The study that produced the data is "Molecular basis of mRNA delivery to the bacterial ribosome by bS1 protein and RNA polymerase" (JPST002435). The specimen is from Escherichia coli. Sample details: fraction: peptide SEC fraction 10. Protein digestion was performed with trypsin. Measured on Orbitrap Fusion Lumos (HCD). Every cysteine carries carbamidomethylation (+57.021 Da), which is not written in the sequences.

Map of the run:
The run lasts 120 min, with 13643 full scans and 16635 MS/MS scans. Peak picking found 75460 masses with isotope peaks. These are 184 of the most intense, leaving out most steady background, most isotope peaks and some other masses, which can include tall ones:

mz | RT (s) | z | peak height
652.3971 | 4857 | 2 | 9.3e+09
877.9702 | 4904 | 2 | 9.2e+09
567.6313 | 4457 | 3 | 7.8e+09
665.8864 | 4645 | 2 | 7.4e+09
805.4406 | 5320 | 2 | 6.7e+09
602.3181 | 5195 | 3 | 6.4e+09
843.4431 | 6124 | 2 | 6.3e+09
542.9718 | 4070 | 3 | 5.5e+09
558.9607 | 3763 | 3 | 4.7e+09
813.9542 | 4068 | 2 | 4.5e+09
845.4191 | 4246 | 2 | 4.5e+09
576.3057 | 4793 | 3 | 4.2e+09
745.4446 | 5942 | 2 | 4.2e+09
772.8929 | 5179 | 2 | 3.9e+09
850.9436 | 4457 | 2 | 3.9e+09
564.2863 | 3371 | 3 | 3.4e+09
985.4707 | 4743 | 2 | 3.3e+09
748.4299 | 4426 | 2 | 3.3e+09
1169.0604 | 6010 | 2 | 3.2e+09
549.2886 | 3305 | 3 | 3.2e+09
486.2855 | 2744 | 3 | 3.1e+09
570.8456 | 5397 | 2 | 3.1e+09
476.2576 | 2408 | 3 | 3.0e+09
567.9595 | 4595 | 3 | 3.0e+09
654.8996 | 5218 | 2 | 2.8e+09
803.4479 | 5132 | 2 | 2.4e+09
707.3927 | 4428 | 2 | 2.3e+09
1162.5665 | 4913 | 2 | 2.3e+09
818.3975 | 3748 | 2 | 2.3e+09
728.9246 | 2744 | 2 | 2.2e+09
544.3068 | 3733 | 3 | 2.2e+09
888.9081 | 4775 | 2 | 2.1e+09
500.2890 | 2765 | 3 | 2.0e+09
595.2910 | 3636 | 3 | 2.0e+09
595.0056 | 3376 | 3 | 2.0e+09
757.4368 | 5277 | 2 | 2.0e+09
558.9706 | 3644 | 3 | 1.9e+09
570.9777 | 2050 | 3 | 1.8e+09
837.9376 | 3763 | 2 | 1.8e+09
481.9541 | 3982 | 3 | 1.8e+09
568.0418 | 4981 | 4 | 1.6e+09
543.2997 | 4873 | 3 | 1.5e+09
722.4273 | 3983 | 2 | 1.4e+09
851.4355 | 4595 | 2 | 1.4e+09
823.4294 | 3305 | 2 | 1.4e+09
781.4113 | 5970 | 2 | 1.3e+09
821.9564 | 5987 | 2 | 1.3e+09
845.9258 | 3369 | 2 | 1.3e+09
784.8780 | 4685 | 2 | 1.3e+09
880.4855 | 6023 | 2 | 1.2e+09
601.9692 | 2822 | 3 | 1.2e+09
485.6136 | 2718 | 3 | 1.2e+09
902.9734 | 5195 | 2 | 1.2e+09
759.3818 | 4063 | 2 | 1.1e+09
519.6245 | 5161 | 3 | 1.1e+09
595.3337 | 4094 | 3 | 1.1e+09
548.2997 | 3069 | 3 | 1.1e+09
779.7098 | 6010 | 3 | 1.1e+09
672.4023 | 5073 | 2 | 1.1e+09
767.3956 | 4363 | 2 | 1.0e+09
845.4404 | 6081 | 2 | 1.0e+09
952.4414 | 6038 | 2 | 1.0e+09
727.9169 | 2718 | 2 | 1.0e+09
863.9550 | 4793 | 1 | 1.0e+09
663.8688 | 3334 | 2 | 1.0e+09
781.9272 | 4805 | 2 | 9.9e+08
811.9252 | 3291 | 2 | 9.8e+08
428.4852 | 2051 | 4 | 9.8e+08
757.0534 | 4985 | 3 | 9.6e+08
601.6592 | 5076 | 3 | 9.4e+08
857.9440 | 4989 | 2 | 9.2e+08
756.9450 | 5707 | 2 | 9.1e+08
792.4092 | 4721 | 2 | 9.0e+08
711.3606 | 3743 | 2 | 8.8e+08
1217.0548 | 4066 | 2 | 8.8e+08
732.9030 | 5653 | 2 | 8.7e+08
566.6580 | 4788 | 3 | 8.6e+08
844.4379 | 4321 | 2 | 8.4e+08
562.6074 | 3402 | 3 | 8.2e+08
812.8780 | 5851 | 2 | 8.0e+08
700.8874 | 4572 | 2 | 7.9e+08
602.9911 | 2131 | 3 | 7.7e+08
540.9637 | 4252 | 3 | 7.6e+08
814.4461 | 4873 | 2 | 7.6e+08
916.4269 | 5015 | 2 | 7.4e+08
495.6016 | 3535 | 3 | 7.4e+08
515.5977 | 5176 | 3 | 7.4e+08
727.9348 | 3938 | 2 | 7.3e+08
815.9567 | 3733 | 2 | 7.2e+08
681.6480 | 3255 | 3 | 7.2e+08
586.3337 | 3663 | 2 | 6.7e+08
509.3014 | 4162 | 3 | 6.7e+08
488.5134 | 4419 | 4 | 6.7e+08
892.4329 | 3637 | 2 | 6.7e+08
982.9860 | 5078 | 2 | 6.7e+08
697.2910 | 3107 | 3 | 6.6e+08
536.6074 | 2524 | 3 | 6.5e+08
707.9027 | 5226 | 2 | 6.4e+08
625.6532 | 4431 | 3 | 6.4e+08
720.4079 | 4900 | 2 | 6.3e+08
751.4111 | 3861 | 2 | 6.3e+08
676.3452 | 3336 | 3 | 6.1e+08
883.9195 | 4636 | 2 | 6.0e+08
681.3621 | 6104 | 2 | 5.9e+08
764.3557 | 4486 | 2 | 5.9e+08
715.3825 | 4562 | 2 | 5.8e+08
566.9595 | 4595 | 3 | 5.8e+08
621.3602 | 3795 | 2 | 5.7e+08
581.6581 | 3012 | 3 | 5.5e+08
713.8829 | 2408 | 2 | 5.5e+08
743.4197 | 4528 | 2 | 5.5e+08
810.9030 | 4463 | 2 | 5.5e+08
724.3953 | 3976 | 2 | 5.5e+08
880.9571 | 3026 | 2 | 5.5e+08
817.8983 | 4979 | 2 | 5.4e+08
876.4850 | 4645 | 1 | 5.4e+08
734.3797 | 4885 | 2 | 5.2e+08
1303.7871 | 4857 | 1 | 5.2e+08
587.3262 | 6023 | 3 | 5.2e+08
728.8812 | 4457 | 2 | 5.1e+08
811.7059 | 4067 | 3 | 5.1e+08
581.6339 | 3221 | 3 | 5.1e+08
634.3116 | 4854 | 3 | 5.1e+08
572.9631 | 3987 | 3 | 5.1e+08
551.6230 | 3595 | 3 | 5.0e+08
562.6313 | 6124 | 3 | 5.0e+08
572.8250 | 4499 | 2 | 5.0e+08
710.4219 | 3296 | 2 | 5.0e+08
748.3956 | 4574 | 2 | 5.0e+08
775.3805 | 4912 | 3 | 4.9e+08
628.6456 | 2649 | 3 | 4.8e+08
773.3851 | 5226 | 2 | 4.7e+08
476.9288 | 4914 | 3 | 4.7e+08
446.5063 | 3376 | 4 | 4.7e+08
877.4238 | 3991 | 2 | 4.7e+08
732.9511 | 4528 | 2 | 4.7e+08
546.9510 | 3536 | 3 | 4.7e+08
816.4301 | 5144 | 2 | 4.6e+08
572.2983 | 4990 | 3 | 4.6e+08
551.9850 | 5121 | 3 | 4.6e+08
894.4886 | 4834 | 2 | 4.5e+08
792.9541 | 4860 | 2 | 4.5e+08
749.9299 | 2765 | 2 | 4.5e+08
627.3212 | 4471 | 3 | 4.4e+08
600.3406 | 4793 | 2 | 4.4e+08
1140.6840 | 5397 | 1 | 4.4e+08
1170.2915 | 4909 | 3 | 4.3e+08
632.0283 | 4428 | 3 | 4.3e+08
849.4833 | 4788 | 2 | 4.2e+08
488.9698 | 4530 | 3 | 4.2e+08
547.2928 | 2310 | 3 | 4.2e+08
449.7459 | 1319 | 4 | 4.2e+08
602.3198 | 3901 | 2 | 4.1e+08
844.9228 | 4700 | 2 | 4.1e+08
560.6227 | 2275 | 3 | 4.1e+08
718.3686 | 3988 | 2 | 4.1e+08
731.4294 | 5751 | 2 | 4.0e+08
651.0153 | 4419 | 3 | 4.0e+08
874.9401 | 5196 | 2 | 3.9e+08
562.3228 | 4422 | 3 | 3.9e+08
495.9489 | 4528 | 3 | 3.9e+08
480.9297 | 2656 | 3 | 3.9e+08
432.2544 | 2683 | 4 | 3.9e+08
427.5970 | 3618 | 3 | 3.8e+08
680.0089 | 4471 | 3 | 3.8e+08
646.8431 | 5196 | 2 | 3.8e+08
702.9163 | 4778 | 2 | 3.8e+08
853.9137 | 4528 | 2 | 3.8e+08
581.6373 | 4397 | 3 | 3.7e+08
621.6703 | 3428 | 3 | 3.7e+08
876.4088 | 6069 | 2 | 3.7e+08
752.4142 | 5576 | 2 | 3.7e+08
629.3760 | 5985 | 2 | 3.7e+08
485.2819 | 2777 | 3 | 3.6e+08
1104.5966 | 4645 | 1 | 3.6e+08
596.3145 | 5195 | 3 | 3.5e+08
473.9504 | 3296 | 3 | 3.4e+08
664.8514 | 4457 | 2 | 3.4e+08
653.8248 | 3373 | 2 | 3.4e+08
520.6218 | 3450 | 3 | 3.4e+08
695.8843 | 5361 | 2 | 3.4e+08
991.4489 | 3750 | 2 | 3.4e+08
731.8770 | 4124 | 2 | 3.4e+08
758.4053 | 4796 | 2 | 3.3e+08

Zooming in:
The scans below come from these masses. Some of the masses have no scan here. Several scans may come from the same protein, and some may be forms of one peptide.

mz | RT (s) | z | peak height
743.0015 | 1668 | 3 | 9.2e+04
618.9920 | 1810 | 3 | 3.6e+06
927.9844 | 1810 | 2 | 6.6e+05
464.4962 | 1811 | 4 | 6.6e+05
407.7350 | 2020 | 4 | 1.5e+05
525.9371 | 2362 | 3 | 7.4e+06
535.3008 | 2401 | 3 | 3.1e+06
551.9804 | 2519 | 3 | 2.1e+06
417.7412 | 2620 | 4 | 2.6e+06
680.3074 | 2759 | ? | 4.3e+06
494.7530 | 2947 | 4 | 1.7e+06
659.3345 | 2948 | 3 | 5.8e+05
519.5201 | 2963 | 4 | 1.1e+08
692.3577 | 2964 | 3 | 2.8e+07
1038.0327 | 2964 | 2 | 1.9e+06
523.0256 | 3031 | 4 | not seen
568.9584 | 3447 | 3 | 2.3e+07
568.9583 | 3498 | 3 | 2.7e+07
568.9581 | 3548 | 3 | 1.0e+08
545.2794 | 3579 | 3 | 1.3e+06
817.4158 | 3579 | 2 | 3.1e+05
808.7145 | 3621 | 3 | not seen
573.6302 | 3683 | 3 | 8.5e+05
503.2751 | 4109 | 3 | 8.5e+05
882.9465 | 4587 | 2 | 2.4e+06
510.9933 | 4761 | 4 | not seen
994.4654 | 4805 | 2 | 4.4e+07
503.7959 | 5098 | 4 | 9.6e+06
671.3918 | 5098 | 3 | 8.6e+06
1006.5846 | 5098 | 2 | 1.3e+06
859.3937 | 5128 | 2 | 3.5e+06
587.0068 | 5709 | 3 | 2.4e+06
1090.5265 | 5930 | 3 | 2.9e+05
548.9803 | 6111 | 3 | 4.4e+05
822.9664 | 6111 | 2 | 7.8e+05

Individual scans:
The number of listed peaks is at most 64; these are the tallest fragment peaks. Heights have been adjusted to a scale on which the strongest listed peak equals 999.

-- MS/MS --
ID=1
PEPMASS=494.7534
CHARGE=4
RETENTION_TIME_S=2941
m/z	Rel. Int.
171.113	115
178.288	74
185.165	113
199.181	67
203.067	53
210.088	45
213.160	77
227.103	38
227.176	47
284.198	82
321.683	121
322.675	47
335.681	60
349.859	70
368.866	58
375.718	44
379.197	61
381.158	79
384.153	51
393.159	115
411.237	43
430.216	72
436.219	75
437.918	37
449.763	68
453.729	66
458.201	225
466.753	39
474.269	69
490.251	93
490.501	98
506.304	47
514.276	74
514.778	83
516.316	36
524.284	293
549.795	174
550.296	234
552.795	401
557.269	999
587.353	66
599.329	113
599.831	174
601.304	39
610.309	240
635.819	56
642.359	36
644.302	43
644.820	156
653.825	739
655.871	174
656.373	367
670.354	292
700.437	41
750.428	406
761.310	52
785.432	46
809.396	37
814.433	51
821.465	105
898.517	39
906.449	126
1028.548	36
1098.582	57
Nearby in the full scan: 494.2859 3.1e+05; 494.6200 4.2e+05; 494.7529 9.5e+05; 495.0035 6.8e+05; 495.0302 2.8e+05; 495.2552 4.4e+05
Explained peaks:
516.316  y4
750.428  y6
375.718  y6++
821.465  y7
411.237  y7++
524.284  y9++
349.859  y9+++
552.795  y10++
368.866  y10+++
610.309  y11++
653.825  y12++
436.219  y12+++
458.201  b4
557.269  b5
670.354  b6
335.681  b6++
379.197  b7++
601.304  b17+++
466.753  y8-H2O++
644.820  y12-H2O++
642.359  a6
490.251  p-H2O++++
490.501  p-NH3++++
185.165  int VI-CO
199.181  int IL-CO
203.067  int SD
213.160  int VI
227.103  int PE
227.176  int IL
Potential peptides:
1. ERGDVISDGPEAPHDILR: secure

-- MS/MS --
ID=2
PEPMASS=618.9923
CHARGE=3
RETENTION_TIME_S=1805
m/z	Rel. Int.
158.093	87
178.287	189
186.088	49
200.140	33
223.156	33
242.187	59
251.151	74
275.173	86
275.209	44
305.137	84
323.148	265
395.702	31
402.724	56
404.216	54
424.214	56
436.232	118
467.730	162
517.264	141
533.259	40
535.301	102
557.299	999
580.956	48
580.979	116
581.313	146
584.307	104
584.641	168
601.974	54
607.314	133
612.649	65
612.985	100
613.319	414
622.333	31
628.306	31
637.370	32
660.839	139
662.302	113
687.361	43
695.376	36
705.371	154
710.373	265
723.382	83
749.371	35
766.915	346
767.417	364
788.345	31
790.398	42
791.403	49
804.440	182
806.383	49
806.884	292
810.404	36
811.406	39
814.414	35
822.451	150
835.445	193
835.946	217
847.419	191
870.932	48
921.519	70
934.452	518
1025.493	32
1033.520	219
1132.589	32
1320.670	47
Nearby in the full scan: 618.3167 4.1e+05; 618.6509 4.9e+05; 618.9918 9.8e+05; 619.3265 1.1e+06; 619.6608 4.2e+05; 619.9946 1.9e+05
Explained peaks:
275.173  y3
404.216  y4
533.259  y5
662.302  y6
790.398  y7
395.702  y7++
847.419  y8
424.214  y8++
934.452  y9
467.730  y9++
1033.520  y10
517.264  y10++
1132.589  y11
1320.670  y13
660.839  y13++
710.373  y14++
766.915  y15++
835.445  y16++
557.299  y16+++
580.979  y17+++
186.088  b2
323.148  b3
436.232  b4
535.301  b5
622.333  b6
723.382  b7
822.451  b8
921.519  b9
200.140  y2-H2O
305.137  b3-H2O
705.371  b7-H2O
804.440  b8-H2O
402.724  b8-H2O++
810.404  b16-H2O++
158.093  a2
612.985  p-H2O+++
613.319  p-NH3+++
223.156  int HL-CO
251.151  int HL
581.313  y17+++ M+1
767.417  y15++ M+1
835.946  y16++ M+1
Potential peptides:
1. NAHLVSTVVSGKEEEGAK: secure

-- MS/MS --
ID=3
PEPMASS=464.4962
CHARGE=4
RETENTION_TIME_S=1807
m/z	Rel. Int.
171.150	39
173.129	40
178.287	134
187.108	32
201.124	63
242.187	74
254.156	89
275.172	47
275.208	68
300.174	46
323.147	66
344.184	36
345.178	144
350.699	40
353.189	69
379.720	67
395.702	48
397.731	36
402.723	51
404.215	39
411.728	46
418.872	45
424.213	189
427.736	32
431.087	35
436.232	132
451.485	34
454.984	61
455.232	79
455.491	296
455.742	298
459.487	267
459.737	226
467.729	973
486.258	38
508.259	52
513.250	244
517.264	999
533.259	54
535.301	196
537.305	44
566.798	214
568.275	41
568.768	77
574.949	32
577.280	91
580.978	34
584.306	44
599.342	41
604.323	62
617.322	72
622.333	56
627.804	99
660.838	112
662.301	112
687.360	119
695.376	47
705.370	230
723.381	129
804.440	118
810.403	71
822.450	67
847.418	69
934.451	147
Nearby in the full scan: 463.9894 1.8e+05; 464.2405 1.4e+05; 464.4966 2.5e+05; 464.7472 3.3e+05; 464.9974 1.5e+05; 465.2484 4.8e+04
The same neutral mass as scan 2, at another charge and at about the same time. Recurring here: that scan's y7++, y8, y8++, y9, y9++, y10++, y13++ and y17+++.
Explained peaks:
275.172  y3
404.215  y4
533.259  y5
662.301  y6
395.702  y7++
847.418  y8
424.213  y8++
934.451  y9
467.729  y9++
517.264  y10++
345.178  y10+++
566.798  y11++
617.322  y12++
660.838  y13++
580.978  y17+++
323.147  b3
436.232  b4
535.301  b5
622.333  b6
723.381  b7
822.450  b8
411.728  b8++
201.124  y2-NH3
508.259  y10-H2O++
604.323  b6-H2O
705.370  b7-H2O
353.189  b7-H2O++
804.440  b8-H2O
402.723  b8-H2O++
810.403  b16-H2O++
187.108  int VS
Potential peptides:
1. NAHLVSTVVSGKEEEGAK: secure

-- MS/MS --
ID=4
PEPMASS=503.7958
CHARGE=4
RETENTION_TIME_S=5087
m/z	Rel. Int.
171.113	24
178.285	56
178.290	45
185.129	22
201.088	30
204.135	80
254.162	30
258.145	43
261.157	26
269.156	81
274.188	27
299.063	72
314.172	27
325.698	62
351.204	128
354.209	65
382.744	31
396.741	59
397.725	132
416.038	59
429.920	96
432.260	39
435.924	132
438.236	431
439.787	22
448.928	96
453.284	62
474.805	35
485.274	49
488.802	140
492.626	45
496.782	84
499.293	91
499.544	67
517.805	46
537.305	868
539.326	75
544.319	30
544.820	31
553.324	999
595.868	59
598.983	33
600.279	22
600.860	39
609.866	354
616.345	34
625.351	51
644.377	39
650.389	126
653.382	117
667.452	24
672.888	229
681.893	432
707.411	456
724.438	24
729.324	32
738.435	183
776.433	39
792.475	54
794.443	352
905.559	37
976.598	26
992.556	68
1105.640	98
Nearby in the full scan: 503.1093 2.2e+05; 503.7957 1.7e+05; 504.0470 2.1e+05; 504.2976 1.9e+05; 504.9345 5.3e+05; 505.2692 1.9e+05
Explained peaks:
204.135  y2
351.204  y3
438.236  y4
537.305  y5
269.156  y5++
650.389  y6
325.698  y6++
707.411  y7
354.209  y7++
794.443  y8
397.725  y8++
254.162  b2
792.475  b7
396.741  b7++
905.559  b8
453.284  b8++
976.598  b9
488.802  b9++
1105.640  b10
553.324  b10++
609.866  b11++
653.382  b12++
435.924  b12+++
681.893  b13++
738.435  b14++
492.626  b14+++
776.433  y8-H2O
544.319  b10-H2O++
600.860  b11-H2O++
644.377  b12-H2O++
672.888  b13-H2O++
499.293  p-H2O++++
499.544  p-NH3++++
171.113  int GI
185.129  int AI
201.088  int AE
258.145  int KE
314.172  int LAE
544.820  b10-H2O++ M+1
Potential peptides:
1. RPKEPAILAEISGIVSFGK: secure

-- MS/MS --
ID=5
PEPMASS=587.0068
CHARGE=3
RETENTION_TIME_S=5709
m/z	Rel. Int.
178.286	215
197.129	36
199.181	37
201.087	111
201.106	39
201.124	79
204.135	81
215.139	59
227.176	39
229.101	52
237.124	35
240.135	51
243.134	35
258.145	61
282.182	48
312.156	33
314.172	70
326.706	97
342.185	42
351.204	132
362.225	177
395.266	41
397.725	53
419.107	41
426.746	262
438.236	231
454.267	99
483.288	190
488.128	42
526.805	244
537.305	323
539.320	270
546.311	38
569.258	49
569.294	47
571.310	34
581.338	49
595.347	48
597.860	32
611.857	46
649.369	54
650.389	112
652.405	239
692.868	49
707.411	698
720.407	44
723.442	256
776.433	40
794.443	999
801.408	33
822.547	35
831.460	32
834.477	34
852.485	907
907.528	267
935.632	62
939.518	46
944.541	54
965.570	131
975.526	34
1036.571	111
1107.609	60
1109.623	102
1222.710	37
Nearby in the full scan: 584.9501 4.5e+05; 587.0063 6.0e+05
Compared with scan 4, this peptide measures about 253.16 Da lighter. Recurring here: that scan's y2, y3, y4, y5, y6, y7, y8 and y8++. Shifted by that mass, divided by the ion's charge: that scan's b7 to 539.320 (b5 here), b8 to 652.405 (b6 here), b8++ to 326.706 (b6++ here), b9 to 723.442 (b7 here), b9++ to 362.225 (b7++ here).
Explained peaks:
204.135  y2
351.204  y3
438.236  y4
537.305  y5
650.389  y6
707.411  y7
794.443  y8
397.725  y8++
907.528  y9
454.267  y9++
1036.571  y10
1107.609  y11
258.145  b2
539.320  b5
652.405  b6
326.706  b6++
723.442  b7
362.225  b7++
852.485  b8
426.746  b8++
965.570  b9
483.288  b9++
526.805  b10++
1109.623  b11
1222.710  b12
611.857  b12++
776.433  y8-H2O
240.135  b2-H2O
834.477  b8-H2O
546.311  b11-H2O++
199.181  int IL-CO
201.087  int AE
201.124  int IS
215.139  int EI-CO
227.176  int IL
243.134  int EI
282.182  int PAI
314.172  int LAE
395.266  int PAIL
595.347  int PAILAE
Potential peptides:
1. KEPAILAEISGIVSFGK: secure

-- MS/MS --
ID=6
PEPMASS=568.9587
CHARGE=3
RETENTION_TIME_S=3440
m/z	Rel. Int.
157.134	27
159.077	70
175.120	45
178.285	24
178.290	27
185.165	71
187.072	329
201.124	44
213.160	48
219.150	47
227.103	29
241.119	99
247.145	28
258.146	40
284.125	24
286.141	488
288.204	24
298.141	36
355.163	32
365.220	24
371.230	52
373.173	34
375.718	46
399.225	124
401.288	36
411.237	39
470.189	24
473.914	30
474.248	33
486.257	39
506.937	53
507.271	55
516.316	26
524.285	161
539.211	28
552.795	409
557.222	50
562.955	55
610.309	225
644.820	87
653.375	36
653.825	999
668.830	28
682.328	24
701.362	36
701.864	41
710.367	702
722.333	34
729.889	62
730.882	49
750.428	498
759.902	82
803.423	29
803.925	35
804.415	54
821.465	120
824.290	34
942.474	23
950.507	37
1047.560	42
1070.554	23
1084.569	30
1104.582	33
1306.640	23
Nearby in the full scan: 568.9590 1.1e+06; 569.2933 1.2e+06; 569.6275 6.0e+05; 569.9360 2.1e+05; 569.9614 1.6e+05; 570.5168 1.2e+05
Explained peaks: none
Potential peptides: none found

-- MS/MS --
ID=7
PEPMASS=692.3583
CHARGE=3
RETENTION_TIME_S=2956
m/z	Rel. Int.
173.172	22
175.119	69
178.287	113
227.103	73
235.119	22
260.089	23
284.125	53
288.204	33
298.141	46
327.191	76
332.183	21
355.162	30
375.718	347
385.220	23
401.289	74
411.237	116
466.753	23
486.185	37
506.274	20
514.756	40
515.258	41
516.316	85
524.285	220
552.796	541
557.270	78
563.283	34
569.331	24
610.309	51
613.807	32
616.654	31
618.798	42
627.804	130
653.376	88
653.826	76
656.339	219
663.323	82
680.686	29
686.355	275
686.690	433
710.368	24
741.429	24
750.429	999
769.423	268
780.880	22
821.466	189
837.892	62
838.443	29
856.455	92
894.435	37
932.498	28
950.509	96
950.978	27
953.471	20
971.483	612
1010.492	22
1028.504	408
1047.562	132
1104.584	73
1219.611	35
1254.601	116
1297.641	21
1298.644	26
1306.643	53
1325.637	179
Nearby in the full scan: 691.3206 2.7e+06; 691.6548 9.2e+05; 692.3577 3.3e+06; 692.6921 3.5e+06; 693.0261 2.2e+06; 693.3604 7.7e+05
Compared with scan 1, this peptide measures about 99.07 Da heavier. Shared peaks include scan 1's y6, y6++, y7, y7++, y9++, y10++, y11++ and y12++. Shifted by that mass: that scan's b4 to 557.270 (b5 here), b5 to 656.339 (b6 here), b6 to 769.423 (b7 here).
Explained peaks:
175.119  y1
288.204  y2
401.289  y3
516.316  y4
653.376  y5
327.191  y5++
750.429  y6
375.718  y6++
821.466  y7
411.237  y7++
950.509  y8
1047.562  y9
524.285  y9++
1104.584  y10
552.796  y10++
1219.611  y11
610.309  y11++
1306.643  y12
653.826  y12++
710.368  y13++
385.220  b3
557.270  b5
656.339  b6
769.423  b7
856.455  b8
971.483  b9
1028.504  b10
514.756  b10++
563.283  b11++
1254.601  b12
627.804  b12++
1325.637  b13
663.323  b13++
837.892  b16++
894.435  b17++
950.978  b18++
932.498  y8-H2O
466.753  y8-H2O++
838.443  b8-H2O
953.471  b9-H2O
1010.492  b10-H2O
618.798  b12-H2O++
741.429  a7
1297.641  a13
686.355  p-H2O+++
227.103  int PE
235.119  int PH
260.089  int SDG
284.125  int GPE
298.141  int PEA
355.162  int GPEA
515.258  b10++ M+1
686.690  p-H2O+++ M+1
1298.644  a13 M+1
Potential peptides:
1. VERGDVISDGPEAPHDILR: secure

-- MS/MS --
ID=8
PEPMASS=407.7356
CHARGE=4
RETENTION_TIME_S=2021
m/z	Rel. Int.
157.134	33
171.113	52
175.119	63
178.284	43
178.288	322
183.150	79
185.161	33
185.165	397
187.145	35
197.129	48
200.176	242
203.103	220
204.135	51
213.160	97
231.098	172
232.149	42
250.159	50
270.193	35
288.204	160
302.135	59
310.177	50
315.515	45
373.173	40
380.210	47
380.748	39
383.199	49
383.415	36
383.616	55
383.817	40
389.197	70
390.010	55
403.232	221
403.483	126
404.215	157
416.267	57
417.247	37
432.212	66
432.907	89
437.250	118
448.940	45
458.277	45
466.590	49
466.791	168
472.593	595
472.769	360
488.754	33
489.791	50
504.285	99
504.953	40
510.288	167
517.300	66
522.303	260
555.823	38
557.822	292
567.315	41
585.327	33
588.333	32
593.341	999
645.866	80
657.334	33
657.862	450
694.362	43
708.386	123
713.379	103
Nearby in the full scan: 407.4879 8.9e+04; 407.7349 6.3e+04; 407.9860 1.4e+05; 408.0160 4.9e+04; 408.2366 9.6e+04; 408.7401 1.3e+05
Explained peaks:
175.119  y1
288.204  y2
417.247  y3
437.250  y7++
472.769  y8++
315.515  y8+++
522.303  y9++
557.822  y10++
593.341  y11++
657.862  y12++
708.386  y13++
472.593  y13+++
510.288  y14+++
213.160  b2
585.327  b6
270.193  y2-H2O
567.315  b6-H2O
185.165  a2
403.232  p-H2O++++
403.483  p-NH3++++
171.113  int AV
203.103  int TE-CO
231.098  int TE
302.135  int TEA
373.173  int TEAA
Potential peptides:
1. VLTEAAVAGKRDELR: secure

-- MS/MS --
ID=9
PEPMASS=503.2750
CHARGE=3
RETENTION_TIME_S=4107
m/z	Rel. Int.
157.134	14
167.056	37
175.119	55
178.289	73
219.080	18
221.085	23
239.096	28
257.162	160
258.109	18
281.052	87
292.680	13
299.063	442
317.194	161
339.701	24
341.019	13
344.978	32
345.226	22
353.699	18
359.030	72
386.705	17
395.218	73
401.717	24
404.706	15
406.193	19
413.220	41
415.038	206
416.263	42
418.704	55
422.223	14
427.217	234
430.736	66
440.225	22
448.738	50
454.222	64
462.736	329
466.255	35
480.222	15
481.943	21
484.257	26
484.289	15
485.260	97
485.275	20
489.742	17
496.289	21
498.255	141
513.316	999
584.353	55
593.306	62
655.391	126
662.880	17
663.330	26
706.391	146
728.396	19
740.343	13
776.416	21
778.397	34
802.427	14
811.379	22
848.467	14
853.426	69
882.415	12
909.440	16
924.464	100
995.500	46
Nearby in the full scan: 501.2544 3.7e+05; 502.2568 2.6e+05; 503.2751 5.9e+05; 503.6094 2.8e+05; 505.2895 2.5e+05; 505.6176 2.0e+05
Explained peaks:
175.119  y1
345.226  y3
416.263  y4
513.316  y5
257.162  y5++
584.353  y6
292.680  y6++
655.391  y7
802.427  y8
401.717  y8++
480.222  b4
593.306  b5
706.391  b6
353.699  b6++
853.426  b7
427.217  b7++
924.464  b8
462.736  b8++
995.500  b9
498.255  b9++
496.289  y5-NH3
418.704  b7-NH3++
454.222  b8-NH3++
489.742  b9-NH3++
481.943  p-CH4SO+++
219.080  int M[Oxidation]A
Potential peptides:
1. NLHDLLM[Oxidation]AAPAGLR: secure

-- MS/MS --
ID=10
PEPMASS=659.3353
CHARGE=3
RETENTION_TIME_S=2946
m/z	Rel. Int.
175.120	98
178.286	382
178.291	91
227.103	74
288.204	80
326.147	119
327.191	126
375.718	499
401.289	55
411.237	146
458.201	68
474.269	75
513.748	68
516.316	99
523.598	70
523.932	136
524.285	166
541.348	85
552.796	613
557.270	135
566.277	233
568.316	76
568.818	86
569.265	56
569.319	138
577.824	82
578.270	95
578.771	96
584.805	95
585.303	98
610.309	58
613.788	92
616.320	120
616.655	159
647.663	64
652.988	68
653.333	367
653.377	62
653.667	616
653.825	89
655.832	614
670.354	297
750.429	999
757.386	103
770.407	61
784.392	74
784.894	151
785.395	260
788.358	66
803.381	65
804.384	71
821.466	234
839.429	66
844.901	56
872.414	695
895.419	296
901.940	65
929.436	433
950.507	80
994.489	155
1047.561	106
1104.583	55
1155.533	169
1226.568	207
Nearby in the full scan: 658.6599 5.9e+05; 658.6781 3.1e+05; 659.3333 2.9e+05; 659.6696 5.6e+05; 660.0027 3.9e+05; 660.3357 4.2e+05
Same neutral mass as scan 1, in a different charge state and at about the same time. The peaks in common include scan 1's y6, y6++, y7, y7++, y9++, y10++, y11++ and y12++.
Explained peaks:
175.120  y1
288.204  y2
401.289  y3
516.316  y4
653.377  y5
327.191  y5++
750.429  y6
375.718  y6++
821.466  y7
411.237  y7++
950.507  y8
1047.561  y9
524.285  y9++
1104.583  y10
552.796  y10++
610.309  y11++
653.825  y12++
616.320  y17+++
458.201  b4
557.270  b5
670.354  b6
757.386  b7
872.414  b8
929.436  b9
513.748  b10++
1155.533  b11
578.270  b11++
1226.568  b12
613.788  b12++
788.358  b15++
844.901  b16++
326.147  b3-NH3
569.265  b11-H2O++
653.333  p-H2O+++
227.103  int PE
578.771  b11++ M+1
616.655  y17+++ M+1
653.667  p-H2O+++ M+1
Potential peptides:
1. ERGDVISDGPEAPHDILR: secure

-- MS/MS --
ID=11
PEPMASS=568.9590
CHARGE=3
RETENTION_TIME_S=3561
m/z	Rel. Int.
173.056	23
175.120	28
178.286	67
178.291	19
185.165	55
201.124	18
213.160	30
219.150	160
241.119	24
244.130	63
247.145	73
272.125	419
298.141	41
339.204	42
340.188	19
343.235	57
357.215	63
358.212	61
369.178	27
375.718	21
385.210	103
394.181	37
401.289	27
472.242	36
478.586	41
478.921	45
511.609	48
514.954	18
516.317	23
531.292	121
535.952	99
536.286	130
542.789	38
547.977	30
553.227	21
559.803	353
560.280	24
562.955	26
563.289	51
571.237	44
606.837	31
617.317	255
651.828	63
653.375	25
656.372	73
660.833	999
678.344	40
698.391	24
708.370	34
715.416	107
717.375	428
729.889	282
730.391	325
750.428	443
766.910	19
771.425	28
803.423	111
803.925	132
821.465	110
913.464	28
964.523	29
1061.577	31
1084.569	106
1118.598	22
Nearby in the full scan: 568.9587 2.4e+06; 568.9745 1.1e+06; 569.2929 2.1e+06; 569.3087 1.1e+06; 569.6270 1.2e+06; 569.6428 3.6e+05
Against scan 10, the neutral mass is about 271.13 Da lighter. Shared peaks include that scan's y1, y3, y4, y5, y6, y6++ and y7.
Explained peaks:
175.120  y1
401.289  y3
516.317  y4
653.375  y5
750.428  y6
375.718  y6++
821.465  y7
964.523  y8
1061.577  y9
531.292  y9++
1118.598  y10
559.803  y10++
617.317  y11++
660.833  y12++
717.375  y13++
478.586  y13+++
766.910  y14++
511.609  y14+++
173.056  b2
272.125  b3
385.210  b4
472.242  b5
651.828  y12-H2O++
708.370  y13-H2O++
244.130  a3
357.215  a4
562.955  p-H2O+++
563.289  p-NH3+++
185.165  int VI-CO
201.124  int IS
213.160  int VI
241.119  int PE[Methyl]
298.141  int GPE[Methyl]
369.178  int GPE[Methyl]A
478.921  y13+++ M+1
Potential peptides:
1. GDVISDGPE[Methyl]APHDILR: probable

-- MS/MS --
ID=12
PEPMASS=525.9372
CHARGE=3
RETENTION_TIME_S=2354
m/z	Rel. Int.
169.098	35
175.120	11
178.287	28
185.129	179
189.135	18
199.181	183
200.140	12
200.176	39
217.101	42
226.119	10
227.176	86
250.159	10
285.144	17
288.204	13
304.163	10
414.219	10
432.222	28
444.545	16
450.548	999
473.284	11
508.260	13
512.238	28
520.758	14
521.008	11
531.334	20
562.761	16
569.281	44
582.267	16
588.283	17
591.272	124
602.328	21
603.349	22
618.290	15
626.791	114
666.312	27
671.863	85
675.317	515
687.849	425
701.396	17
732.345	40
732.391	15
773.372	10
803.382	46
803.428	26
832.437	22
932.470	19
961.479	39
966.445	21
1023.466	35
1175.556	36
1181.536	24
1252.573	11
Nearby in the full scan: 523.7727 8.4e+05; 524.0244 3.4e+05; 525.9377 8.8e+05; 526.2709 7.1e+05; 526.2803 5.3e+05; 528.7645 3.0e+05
Explained peaks:
175.120  y1
304.163  y2
432.222  y3
569.281  y4
285.144  y4++
732.345  y5
803.382  y6
966.445  y7
1023.466  y8
512.238  y8++
562.761  y9++
1181.536  y10
591.272  y10++
1252.573  y11
626.791  y11++
675.317  y12++
450.548  y12+++
227.176  b2
582.267  y10-H2O++
666.312  y12-H2O++
199.181  a2
226.119  int PAG
Potential peptides:
1. LIPAGTGYAYHQD[Methyl]R: favoured
2. LIPAGTGYAYHQDR[Methyl]: outside chance

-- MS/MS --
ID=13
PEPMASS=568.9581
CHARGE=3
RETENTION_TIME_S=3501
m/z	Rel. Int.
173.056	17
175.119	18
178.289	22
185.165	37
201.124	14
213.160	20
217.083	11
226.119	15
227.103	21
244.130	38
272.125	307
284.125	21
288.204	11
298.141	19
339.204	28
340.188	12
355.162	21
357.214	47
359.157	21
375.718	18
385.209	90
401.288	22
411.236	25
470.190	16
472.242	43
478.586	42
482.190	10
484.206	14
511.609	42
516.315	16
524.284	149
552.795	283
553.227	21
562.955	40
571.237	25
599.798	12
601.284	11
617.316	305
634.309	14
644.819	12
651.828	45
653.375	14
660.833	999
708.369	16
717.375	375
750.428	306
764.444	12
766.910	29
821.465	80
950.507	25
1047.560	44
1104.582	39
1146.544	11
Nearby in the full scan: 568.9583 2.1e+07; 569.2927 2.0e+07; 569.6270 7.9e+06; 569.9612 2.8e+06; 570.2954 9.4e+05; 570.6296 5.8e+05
Explained peaks: none
Potential peptides: none found

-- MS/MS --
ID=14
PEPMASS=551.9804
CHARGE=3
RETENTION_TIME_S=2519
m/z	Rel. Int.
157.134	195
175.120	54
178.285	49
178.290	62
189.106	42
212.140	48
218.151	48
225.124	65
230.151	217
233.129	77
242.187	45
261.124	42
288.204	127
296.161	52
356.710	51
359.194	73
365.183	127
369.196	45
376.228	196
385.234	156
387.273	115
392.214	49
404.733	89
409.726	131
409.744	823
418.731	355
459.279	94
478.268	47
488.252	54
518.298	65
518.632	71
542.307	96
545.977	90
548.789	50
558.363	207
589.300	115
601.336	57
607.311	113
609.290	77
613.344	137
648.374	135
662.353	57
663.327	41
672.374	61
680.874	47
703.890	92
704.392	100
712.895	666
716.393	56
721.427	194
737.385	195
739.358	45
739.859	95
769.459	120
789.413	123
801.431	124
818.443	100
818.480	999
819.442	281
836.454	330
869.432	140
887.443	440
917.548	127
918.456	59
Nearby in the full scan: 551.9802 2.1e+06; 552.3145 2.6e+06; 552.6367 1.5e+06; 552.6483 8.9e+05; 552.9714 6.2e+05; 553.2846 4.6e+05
Explained peaks:
218.151  y2
558.363  y6
721.427  y7
818.480  y8
409.744  y8++
917.548  y9
459.279  y9++
648.374  y12++
712.895  y13++
518.298  y14+++
230.151  b2
359.194  b3
609.290  b5
737.385  b6
369.196  b6++
836.454  b7
418.731  b7++
548.789  b9++
662.353  b12++
703.890  y13-H2O++
212.140  b2-H2O
818.443  b7-H2O
409.726  b7-H2O++
545.977  p-H2O+++
233.129  int PY-CO
261.124  int PY
478.268  int SYKV
488.252  int PYGAV
601.336  int PYGAVL
518.632  y14+++ M+1
704.392  y13-H2O++ M+1
Potential peptides:
1. TKESYKVPYGAVLAK: secure

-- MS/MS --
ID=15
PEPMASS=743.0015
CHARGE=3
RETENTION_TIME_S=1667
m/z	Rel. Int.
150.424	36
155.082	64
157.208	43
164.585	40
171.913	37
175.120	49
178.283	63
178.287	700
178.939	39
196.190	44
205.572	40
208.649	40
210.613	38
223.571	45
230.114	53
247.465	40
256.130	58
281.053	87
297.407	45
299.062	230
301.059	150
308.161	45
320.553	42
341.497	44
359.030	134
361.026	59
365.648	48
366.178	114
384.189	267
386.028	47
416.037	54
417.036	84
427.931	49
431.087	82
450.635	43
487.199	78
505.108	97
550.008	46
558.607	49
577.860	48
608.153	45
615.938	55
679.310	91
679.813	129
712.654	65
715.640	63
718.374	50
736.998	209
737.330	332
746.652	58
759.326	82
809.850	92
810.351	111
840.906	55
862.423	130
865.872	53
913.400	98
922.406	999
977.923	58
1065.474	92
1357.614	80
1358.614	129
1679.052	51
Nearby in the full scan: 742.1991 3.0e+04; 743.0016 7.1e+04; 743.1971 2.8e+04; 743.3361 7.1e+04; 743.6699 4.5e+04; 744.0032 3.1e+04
Explained peaks:
175.120  y1
718.374  y6
862.423  y8
1357.614  y12
679.310  y12++
759.326  y13++
809.850  y14++
922.406  y16++
1065.474  y19++
155.082  b2
256.130  b3
384.189  b4
913.400  y16-H2O++
977.923  y17-NH3++
366.178  b4-H2O
736.998  p-H2O+++
737.330  p-NH3+++
230.114  int TQ
487.199  int PQTC
679.813  y12++ M+1
810.351  y14++ M+1
1358.614  y12 M+1
Potential peptides:
1. PGTQPQTCPTCHGSGQVQMR: secure

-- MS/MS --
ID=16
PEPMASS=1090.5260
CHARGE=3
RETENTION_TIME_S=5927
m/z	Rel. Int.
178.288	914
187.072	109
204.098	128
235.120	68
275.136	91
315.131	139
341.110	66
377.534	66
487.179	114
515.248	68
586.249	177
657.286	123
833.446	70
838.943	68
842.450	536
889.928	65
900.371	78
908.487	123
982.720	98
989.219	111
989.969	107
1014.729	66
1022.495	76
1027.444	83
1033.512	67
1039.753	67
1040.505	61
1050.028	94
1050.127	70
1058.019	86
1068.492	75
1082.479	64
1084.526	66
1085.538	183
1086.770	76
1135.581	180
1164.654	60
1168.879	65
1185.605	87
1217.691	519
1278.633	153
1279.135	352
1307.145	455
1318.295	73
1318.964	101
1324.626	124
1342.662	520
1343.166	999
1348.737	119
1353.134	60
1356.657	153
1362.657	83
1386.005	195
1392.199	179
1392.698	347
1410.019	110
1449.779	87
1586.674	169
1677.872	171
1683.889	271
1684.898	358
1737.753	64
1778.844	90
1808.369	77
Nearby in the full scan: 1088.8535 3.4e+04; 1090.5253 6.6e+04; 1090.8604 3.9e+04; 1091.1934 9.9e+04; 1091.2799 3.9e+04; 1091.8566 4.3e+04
Explained peaks:
908.487  y8
1217.691  y11
1348.737  y12
1449.779  y13
1683.889  y15
842.450  y15++
1050.028  y18++
1085.538  y19++
1185.605  y21++
1278.633  y23++
1307.145  y24++
1342.662  y25++
1392.199  y26++
487.179  b5
586.249  b6
657.286  b7
900.371  b10
1586.674  b16
1353.134  b26++
833.446  y15-H2O++
341.110  b4-H2O
1082.479  b12-H2O
1084.526  p-H2O+++
187.072  int GE
235.120  int PH
315.131  int GEQ
1279.135  y23++ M+1
1343.166  y25++ M+1
1392.698  y26++ M+1
1684.898  y15 M+1
Potential peptides:
1. GDGEQVAGGETVANWDPHTMPVITE[Methyl]VSGFVR: outside chance

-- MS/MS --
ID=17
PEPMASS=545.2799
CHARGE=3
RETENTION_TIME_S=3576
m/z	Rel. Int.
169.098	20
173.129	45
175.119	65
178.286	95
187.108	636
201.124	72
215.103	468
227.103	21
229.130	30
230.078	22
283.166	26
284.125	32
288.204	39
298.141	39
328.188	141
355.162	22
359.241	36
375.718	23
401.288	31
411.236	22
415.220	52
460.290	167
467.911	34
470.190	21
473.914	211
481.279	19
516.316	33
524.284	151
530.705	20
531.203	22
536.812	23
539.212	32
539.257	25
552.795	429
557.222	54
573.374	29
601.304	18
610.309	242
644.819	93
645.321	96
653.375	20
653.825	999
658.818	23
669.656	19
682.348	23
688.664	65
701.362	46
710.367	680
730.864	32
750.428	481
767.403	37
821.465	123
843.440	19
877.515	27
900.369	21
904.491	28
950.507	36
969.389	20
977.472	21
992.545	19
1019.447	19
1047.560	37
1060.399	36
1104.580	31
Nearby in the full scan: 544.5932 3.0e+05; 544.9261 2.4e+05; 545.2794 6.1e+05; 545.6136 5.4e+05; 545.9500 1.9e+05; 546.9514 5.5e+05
Against scan 10, this peptide measures about 342.17 Da lighter. Shared peaks include scan 10's y7++, y8, y9, y9++, y10, y10++, y11++ and y12++. Moved by the same mass: that scan's b5 to 215.103 (b2 here), b6 to 328.188 (b3 here), b7 to 415.220 (b4 here).
Explained peaks:
175.119  y1
288.204  y2
401.288  y3
516.316  y4
653.375  y5
750.428  y6
375.718  y6++
821.465  y7
411.236  y7++
950.507  y8
1047.560  y9
524.284  y9++
1104.580  y10
552.795  y10++
610.309  y11++
653.825  y12++
710.367  y13++
473.914  y13+++
215.103  b2
328.188  b3
415.220  b4
601.304  y11-H2O++
644.819  y12-H2O++
701.362  y13-H2O++
187.108  a2
169.098  int AP
173.129  int IS-CO
201.124  int IS
227.103  int PE
284.125  int GPE
298.141  int PEA
355.162  int GPEA
645.321  y12-H2O++ M+1
Potential peptides:
1. DVISDGPEAPHDILR: secure

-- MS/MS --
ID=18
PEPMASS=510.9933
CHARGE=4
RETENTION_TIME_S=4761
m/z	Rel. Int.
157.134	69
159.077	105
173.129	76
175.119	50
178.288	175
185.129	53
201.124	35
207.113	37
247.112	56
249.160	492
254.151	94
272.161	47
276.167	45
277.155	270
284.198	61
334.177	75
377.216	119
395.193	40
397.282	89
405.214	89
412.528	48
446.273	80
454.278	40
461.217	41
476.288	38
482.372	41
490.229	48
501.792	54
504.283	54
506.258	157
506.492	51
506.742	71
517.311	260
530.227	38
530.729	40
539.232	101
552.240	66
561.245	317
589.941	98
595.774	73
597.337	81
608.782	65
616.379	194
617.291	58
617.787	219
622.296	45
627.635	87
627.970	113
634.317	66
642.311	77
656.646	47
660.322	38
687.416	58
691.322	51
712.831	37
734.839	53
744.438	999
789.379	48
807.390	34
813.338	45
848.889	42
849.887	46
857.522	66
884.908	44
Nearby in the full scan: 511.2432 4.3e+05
Explained peaks: none
Potential peptides: none found

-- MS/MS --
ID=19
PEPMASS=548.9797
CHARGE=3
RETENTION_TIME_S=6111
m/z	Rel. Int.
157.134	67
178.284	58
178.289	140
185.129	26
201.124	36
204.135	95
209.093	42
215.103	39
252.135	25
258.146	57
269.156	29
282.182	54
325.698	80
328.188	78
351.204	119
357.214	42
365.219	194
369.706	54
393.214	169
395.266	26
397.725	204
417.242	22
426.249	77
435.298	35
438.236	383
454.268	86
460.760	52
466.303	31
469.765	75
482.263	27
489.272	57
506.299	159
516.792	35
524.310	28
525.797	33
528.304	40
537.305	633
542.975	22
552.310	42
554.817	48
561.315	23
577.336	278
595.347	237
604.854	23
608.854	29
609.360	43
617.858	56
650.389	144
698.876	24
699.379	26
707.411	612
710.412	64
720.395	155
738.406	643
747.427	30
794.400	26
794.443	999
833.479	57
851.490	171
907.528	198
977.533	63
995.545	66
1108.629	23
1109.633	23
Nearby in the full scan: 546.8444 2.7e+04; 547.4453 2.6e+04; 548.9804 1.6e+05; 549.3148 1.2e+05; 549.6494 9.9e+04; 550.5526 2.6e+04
Compared with scan 5, the neutral mass is about 114.08 Da lighter. The peaks in common include that scan's y4, y5, y6, y7, y8, y8++, y9 and y9++. Shifted by that mass: scan 5's b8 to 738.406 (b7 here), b9 to 851.490 (b8 here), b11 to 995.545 (b10 here), b12 to 1108.629 (b11 here).
Explained peaks:
204.135  y2
351.204  y3
438.236  y4
537.305  y5
269.156  y5++
650.389  y6
325.698  y6++
707.411  y7
794.443  y8
397.725  y8++
907.528  y9
454.268  y9++
525.797  y10++
561.315  y11++
617.858  y12++
524.310  b5
595.347  b6
738.406  b7
851.490  b8
995.545  b10
1108.629  b11
516.792  y10-H2O++
552.310  y11-H2O++
608.854  y12-H2O++
209.093  b2-H2O
393.214  b4-H2O
506.299  b5-H2O
577.336  b6-H2O
720.395  b7-H2O
833.479  b8-H2O
977.533  b10-H2O
710.412  a7
542.975  p-H2O+++
157.134  int AI-CO
185.129  int AI
201.124  int IS
215.103  int AE[Methyl]
258.146  int ISG
282.182  int PAI
328.188  int LAE[Methyl]
357.214  int SGIV
395.266  int PAIL
466.303  int PAILA
609.360  int PAILAE[Methyl]
1109.633  b11 M+1
Potential peptides:
1. EPAILAE[Methyl]ISGIVSFGK: probable

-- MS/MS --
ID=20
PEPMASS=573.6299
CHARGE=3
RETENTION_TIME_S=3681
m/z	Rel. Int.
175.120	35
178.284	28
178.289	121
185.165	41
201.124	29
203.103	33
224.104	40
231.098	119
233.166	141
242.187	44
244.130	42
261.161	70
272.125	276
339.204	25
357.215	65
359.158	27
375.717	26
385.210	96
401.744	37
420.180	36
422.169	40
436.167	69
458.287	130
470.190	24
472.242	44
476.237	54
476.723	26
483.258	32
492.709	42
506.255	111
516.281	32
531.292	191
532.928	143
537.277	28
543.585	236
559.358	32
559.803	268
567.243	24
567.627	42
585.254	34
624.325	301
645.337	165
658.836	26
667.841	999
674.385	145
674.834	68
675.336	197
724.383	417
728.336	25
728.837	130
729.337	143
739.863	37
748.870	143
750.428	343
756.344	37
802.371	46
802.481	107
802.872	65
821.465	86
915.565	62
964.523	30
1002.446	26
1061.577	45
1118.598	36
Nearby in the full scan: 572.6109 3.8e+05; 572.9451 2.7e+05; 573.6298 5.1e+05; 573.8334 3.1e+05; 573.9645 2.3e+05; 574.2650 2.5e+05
Explained peaks: none
Potential peptides: no confident match

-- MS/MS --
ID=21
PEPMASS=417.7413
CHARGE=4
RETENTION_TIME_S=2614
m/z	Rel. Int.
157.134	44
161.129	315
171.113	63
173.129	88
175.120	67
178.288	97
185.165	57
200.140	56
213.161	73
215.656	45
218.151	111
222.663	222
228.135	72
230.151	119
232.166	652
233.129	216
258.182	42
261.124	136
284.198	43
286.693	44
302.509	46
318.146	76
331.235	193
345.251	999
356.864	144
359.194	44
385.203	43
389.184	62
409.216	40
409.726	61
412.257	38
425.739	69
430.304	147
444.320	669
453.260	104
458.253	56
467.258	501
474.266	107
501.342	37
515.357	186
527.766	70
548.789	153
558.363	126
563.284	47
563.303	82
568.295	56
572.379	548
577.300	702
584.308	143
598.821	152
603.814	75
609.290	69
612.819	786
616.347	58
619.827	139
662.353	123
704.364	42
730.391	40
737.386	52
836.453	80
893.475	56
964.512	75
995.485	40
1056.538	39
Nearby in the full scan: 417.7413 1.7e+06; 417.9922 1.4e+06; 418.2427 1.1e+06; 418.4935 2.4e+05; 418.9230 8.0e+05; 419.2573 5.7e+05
Explained peaks: none
Potential peptides: no confident match

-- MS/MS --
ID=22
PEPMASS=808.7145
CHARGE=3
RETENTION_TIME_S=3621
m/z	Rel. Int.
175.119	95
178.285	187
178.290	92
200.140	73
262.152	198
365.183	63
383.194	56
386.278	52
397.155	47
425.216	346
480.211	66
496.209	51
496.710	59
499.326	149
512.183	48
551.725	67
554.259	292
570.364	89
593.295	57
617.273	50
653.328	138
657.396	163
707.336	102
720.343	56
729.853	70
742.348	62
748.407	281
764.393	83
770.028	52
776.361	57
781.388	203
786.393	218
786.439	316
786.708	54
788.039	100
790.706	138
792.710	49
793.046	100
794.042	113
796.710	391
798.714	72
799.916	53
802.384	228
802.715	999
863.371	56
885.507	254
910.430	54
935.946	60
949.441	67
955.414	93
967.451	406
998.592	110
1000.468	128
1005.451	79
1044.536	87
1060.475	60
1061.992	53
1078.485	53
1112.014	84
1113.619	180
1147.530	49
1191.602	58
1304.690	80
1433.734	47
Explained peaks:
175.119  y1
262.152  y2
425.216  y3
554.259  y4
653.328  y5
781.388  y6
496.209  y8++
617.273  y10++
200.140  b2
1044.536  b11
1191.602  b12
1304.690  b13
1433.734  b14
935.946  b18++
1000.468  b19++
551.725  y9-H2O++
802.715  p-H2O+++
496.710  y8++ M+1
Potential peptides:
1. KATIVNAGSSDFLEGEQVEYSR + an aluminium ion in place of three protons (+23.958 Da) (site open): probable

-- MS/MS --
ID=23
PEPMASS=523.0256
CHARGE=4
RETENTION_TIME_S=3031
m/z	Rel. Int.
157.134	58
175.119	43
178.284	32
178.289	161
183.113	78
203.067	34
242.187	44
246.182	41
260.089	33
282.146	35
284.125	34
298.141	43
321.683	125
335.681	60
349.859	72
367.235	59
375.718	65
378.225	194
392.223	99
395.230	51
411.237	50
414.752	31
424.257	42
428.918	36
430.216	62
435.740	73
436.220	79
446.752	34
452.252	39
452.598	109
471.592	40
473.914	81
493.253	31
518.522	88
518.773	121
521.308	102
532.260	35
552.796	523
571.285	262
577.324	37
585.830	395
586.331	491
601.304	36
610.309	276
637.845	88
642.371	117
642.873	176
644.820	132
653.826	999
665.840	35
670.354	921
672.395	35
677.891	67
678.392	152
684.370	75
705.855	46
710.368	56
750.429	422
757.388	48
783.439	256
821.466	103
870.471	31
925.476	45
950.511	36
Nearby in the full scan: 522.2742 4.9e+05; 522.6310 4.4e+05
Explained peaks:
175.119  y1
750.429  y6
375.718  y6++
821.466  y7
411.237  y7++
950.511  y8
349.859  y9+++
552.796  y10++
610.309  y11++
653.826  y12++
436.220  y12+++
710.368  y13++
473.914  y13+++
571.285  b5
670.354  b6
335.681  b6++
783.439  b7
392.223  b7++
870.471  b8
435.740  b8++
493.253  b9++
601.304  b17+++
644.820  y12-H2O++
518.522  p-H2O++++
518.773  p-NH3++++
203.067  int SD
260.089  int SDG
284.125  int GPE
298.141  int PEA
Potential peptides:
1. VE[Methyl]RGDVISDGPEAPHDILR: uncertain
2. VER[Methyl]GDVISDGPEAPHDILR: outside chance
3. VERGD[Methyl]VISDGPEAPHDILR: outside chance

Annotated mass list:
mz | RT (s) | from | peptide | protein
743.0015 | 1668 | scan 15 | PGTQPQTCPTCHGSGQVQMR | dnaJ
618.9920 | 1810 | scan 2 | NAHLVSTVVSGKEEEGAK | yhgF
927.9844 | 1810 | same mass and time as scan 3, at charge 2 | NAHLVSTVVSGKEEEGAK | yhgF
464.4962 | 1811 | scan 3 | NAHLVSTVVSGKEEEGAK | yhgF
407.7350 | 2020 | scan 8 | VLTEAAVAGKRDELR | rpoC
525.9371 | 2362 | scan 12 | LIPAGTGYAYHQD[Methyl]R (site uncertain) | rpoC
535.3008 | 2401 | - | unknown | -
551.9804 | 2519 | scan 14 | TKESYKVPYGAVLAK | rpoC
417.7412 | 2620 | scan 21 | unknown | -
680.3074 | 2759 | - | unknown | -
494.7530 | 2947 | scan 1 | ERGDVISDGPEAPHDILR | rpoC
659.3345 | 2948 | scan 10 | ERGDVISDGPEAPHDILR | rpoC
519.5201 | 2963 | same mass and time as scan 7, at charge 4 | VERGDVISDGPEAPHDILR | rpoC
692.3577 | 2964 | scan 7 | VERGDVISDGPEAPHDILR | rpoC
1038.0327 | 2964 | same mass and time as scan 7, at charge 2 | VERGDVISDGPEAPHDILR | rpoC
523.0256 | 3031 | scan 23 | VE[Methyl]RGDVISDGPEAPHDILR (site uncertain) | rpoC
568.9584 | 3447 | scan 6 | unknown | -
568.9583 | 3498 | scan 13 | unknown | -
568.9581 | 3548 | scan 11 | GDVISDGPE[Methyl]APHDILR | rpoC
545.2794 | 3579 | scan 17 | DVISDGPEAPHDILR | rpoC
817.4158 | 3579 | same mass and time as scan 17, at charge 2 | DVISDGPEAPHDILR | rpoC
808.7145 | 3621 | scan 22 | KATIVNAGSSDFLEGEQVEYSR + an aluminium ion in place of three protons (+23.958 Da) (site open) | rpoC
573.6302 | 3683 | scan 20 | unknown | -
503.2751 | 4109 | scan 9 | NLHDLLM[Oxidation]AAPAGLR | yhgF
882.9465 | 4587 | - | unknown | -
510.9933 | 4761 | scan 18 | unknown | -
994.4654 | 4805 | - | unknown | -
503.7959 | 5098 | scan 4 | RPKEPAILAEISGIVSFGK | rpoC
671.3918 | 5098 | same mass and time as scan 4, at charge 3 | RPKEPAILAEISGIVSFGK | rpoC
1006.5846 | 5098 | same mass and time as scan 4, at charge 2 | RPKEPAILAEISGIVSFGK | rpoC
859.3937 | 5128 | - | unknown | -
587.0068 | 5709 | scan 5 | KEPAILAEISGIVSFGK | rpoC
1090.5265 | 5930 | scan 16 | GDGEQVAGGETVANWDPHTMPVITE[Methyl]VSGFVR (only a guess) | rpoC, if the peptide is right
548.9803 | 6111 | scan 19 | EPAILAE[Methyl]ISGIVSFGK | rpoC
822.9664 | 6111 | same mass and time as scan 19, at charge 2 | EPAILAE[Methyl]ISGIVSFGK | rpoC

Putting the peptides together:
- Scans 1, 4, 5, 7, 8, 10, 11, 12, 14, 17, 19, 22 and 23: 11 peptides of DNA-directed RNA polymerase subunit beta' (rpoC, P0A8T8). These scans cover residues 991-1005, 1149-1167, 1204-1222, 1263-1284, 1331-1345 and 1356-1369 of its 1407 residues. Scan 16 may belong here too.
- Scans 2, 3 and 9: 2 peptides of Protein YhgF (yhgF, P46837). These scans cover residues 187-204 and 314-327 of its 773 residues.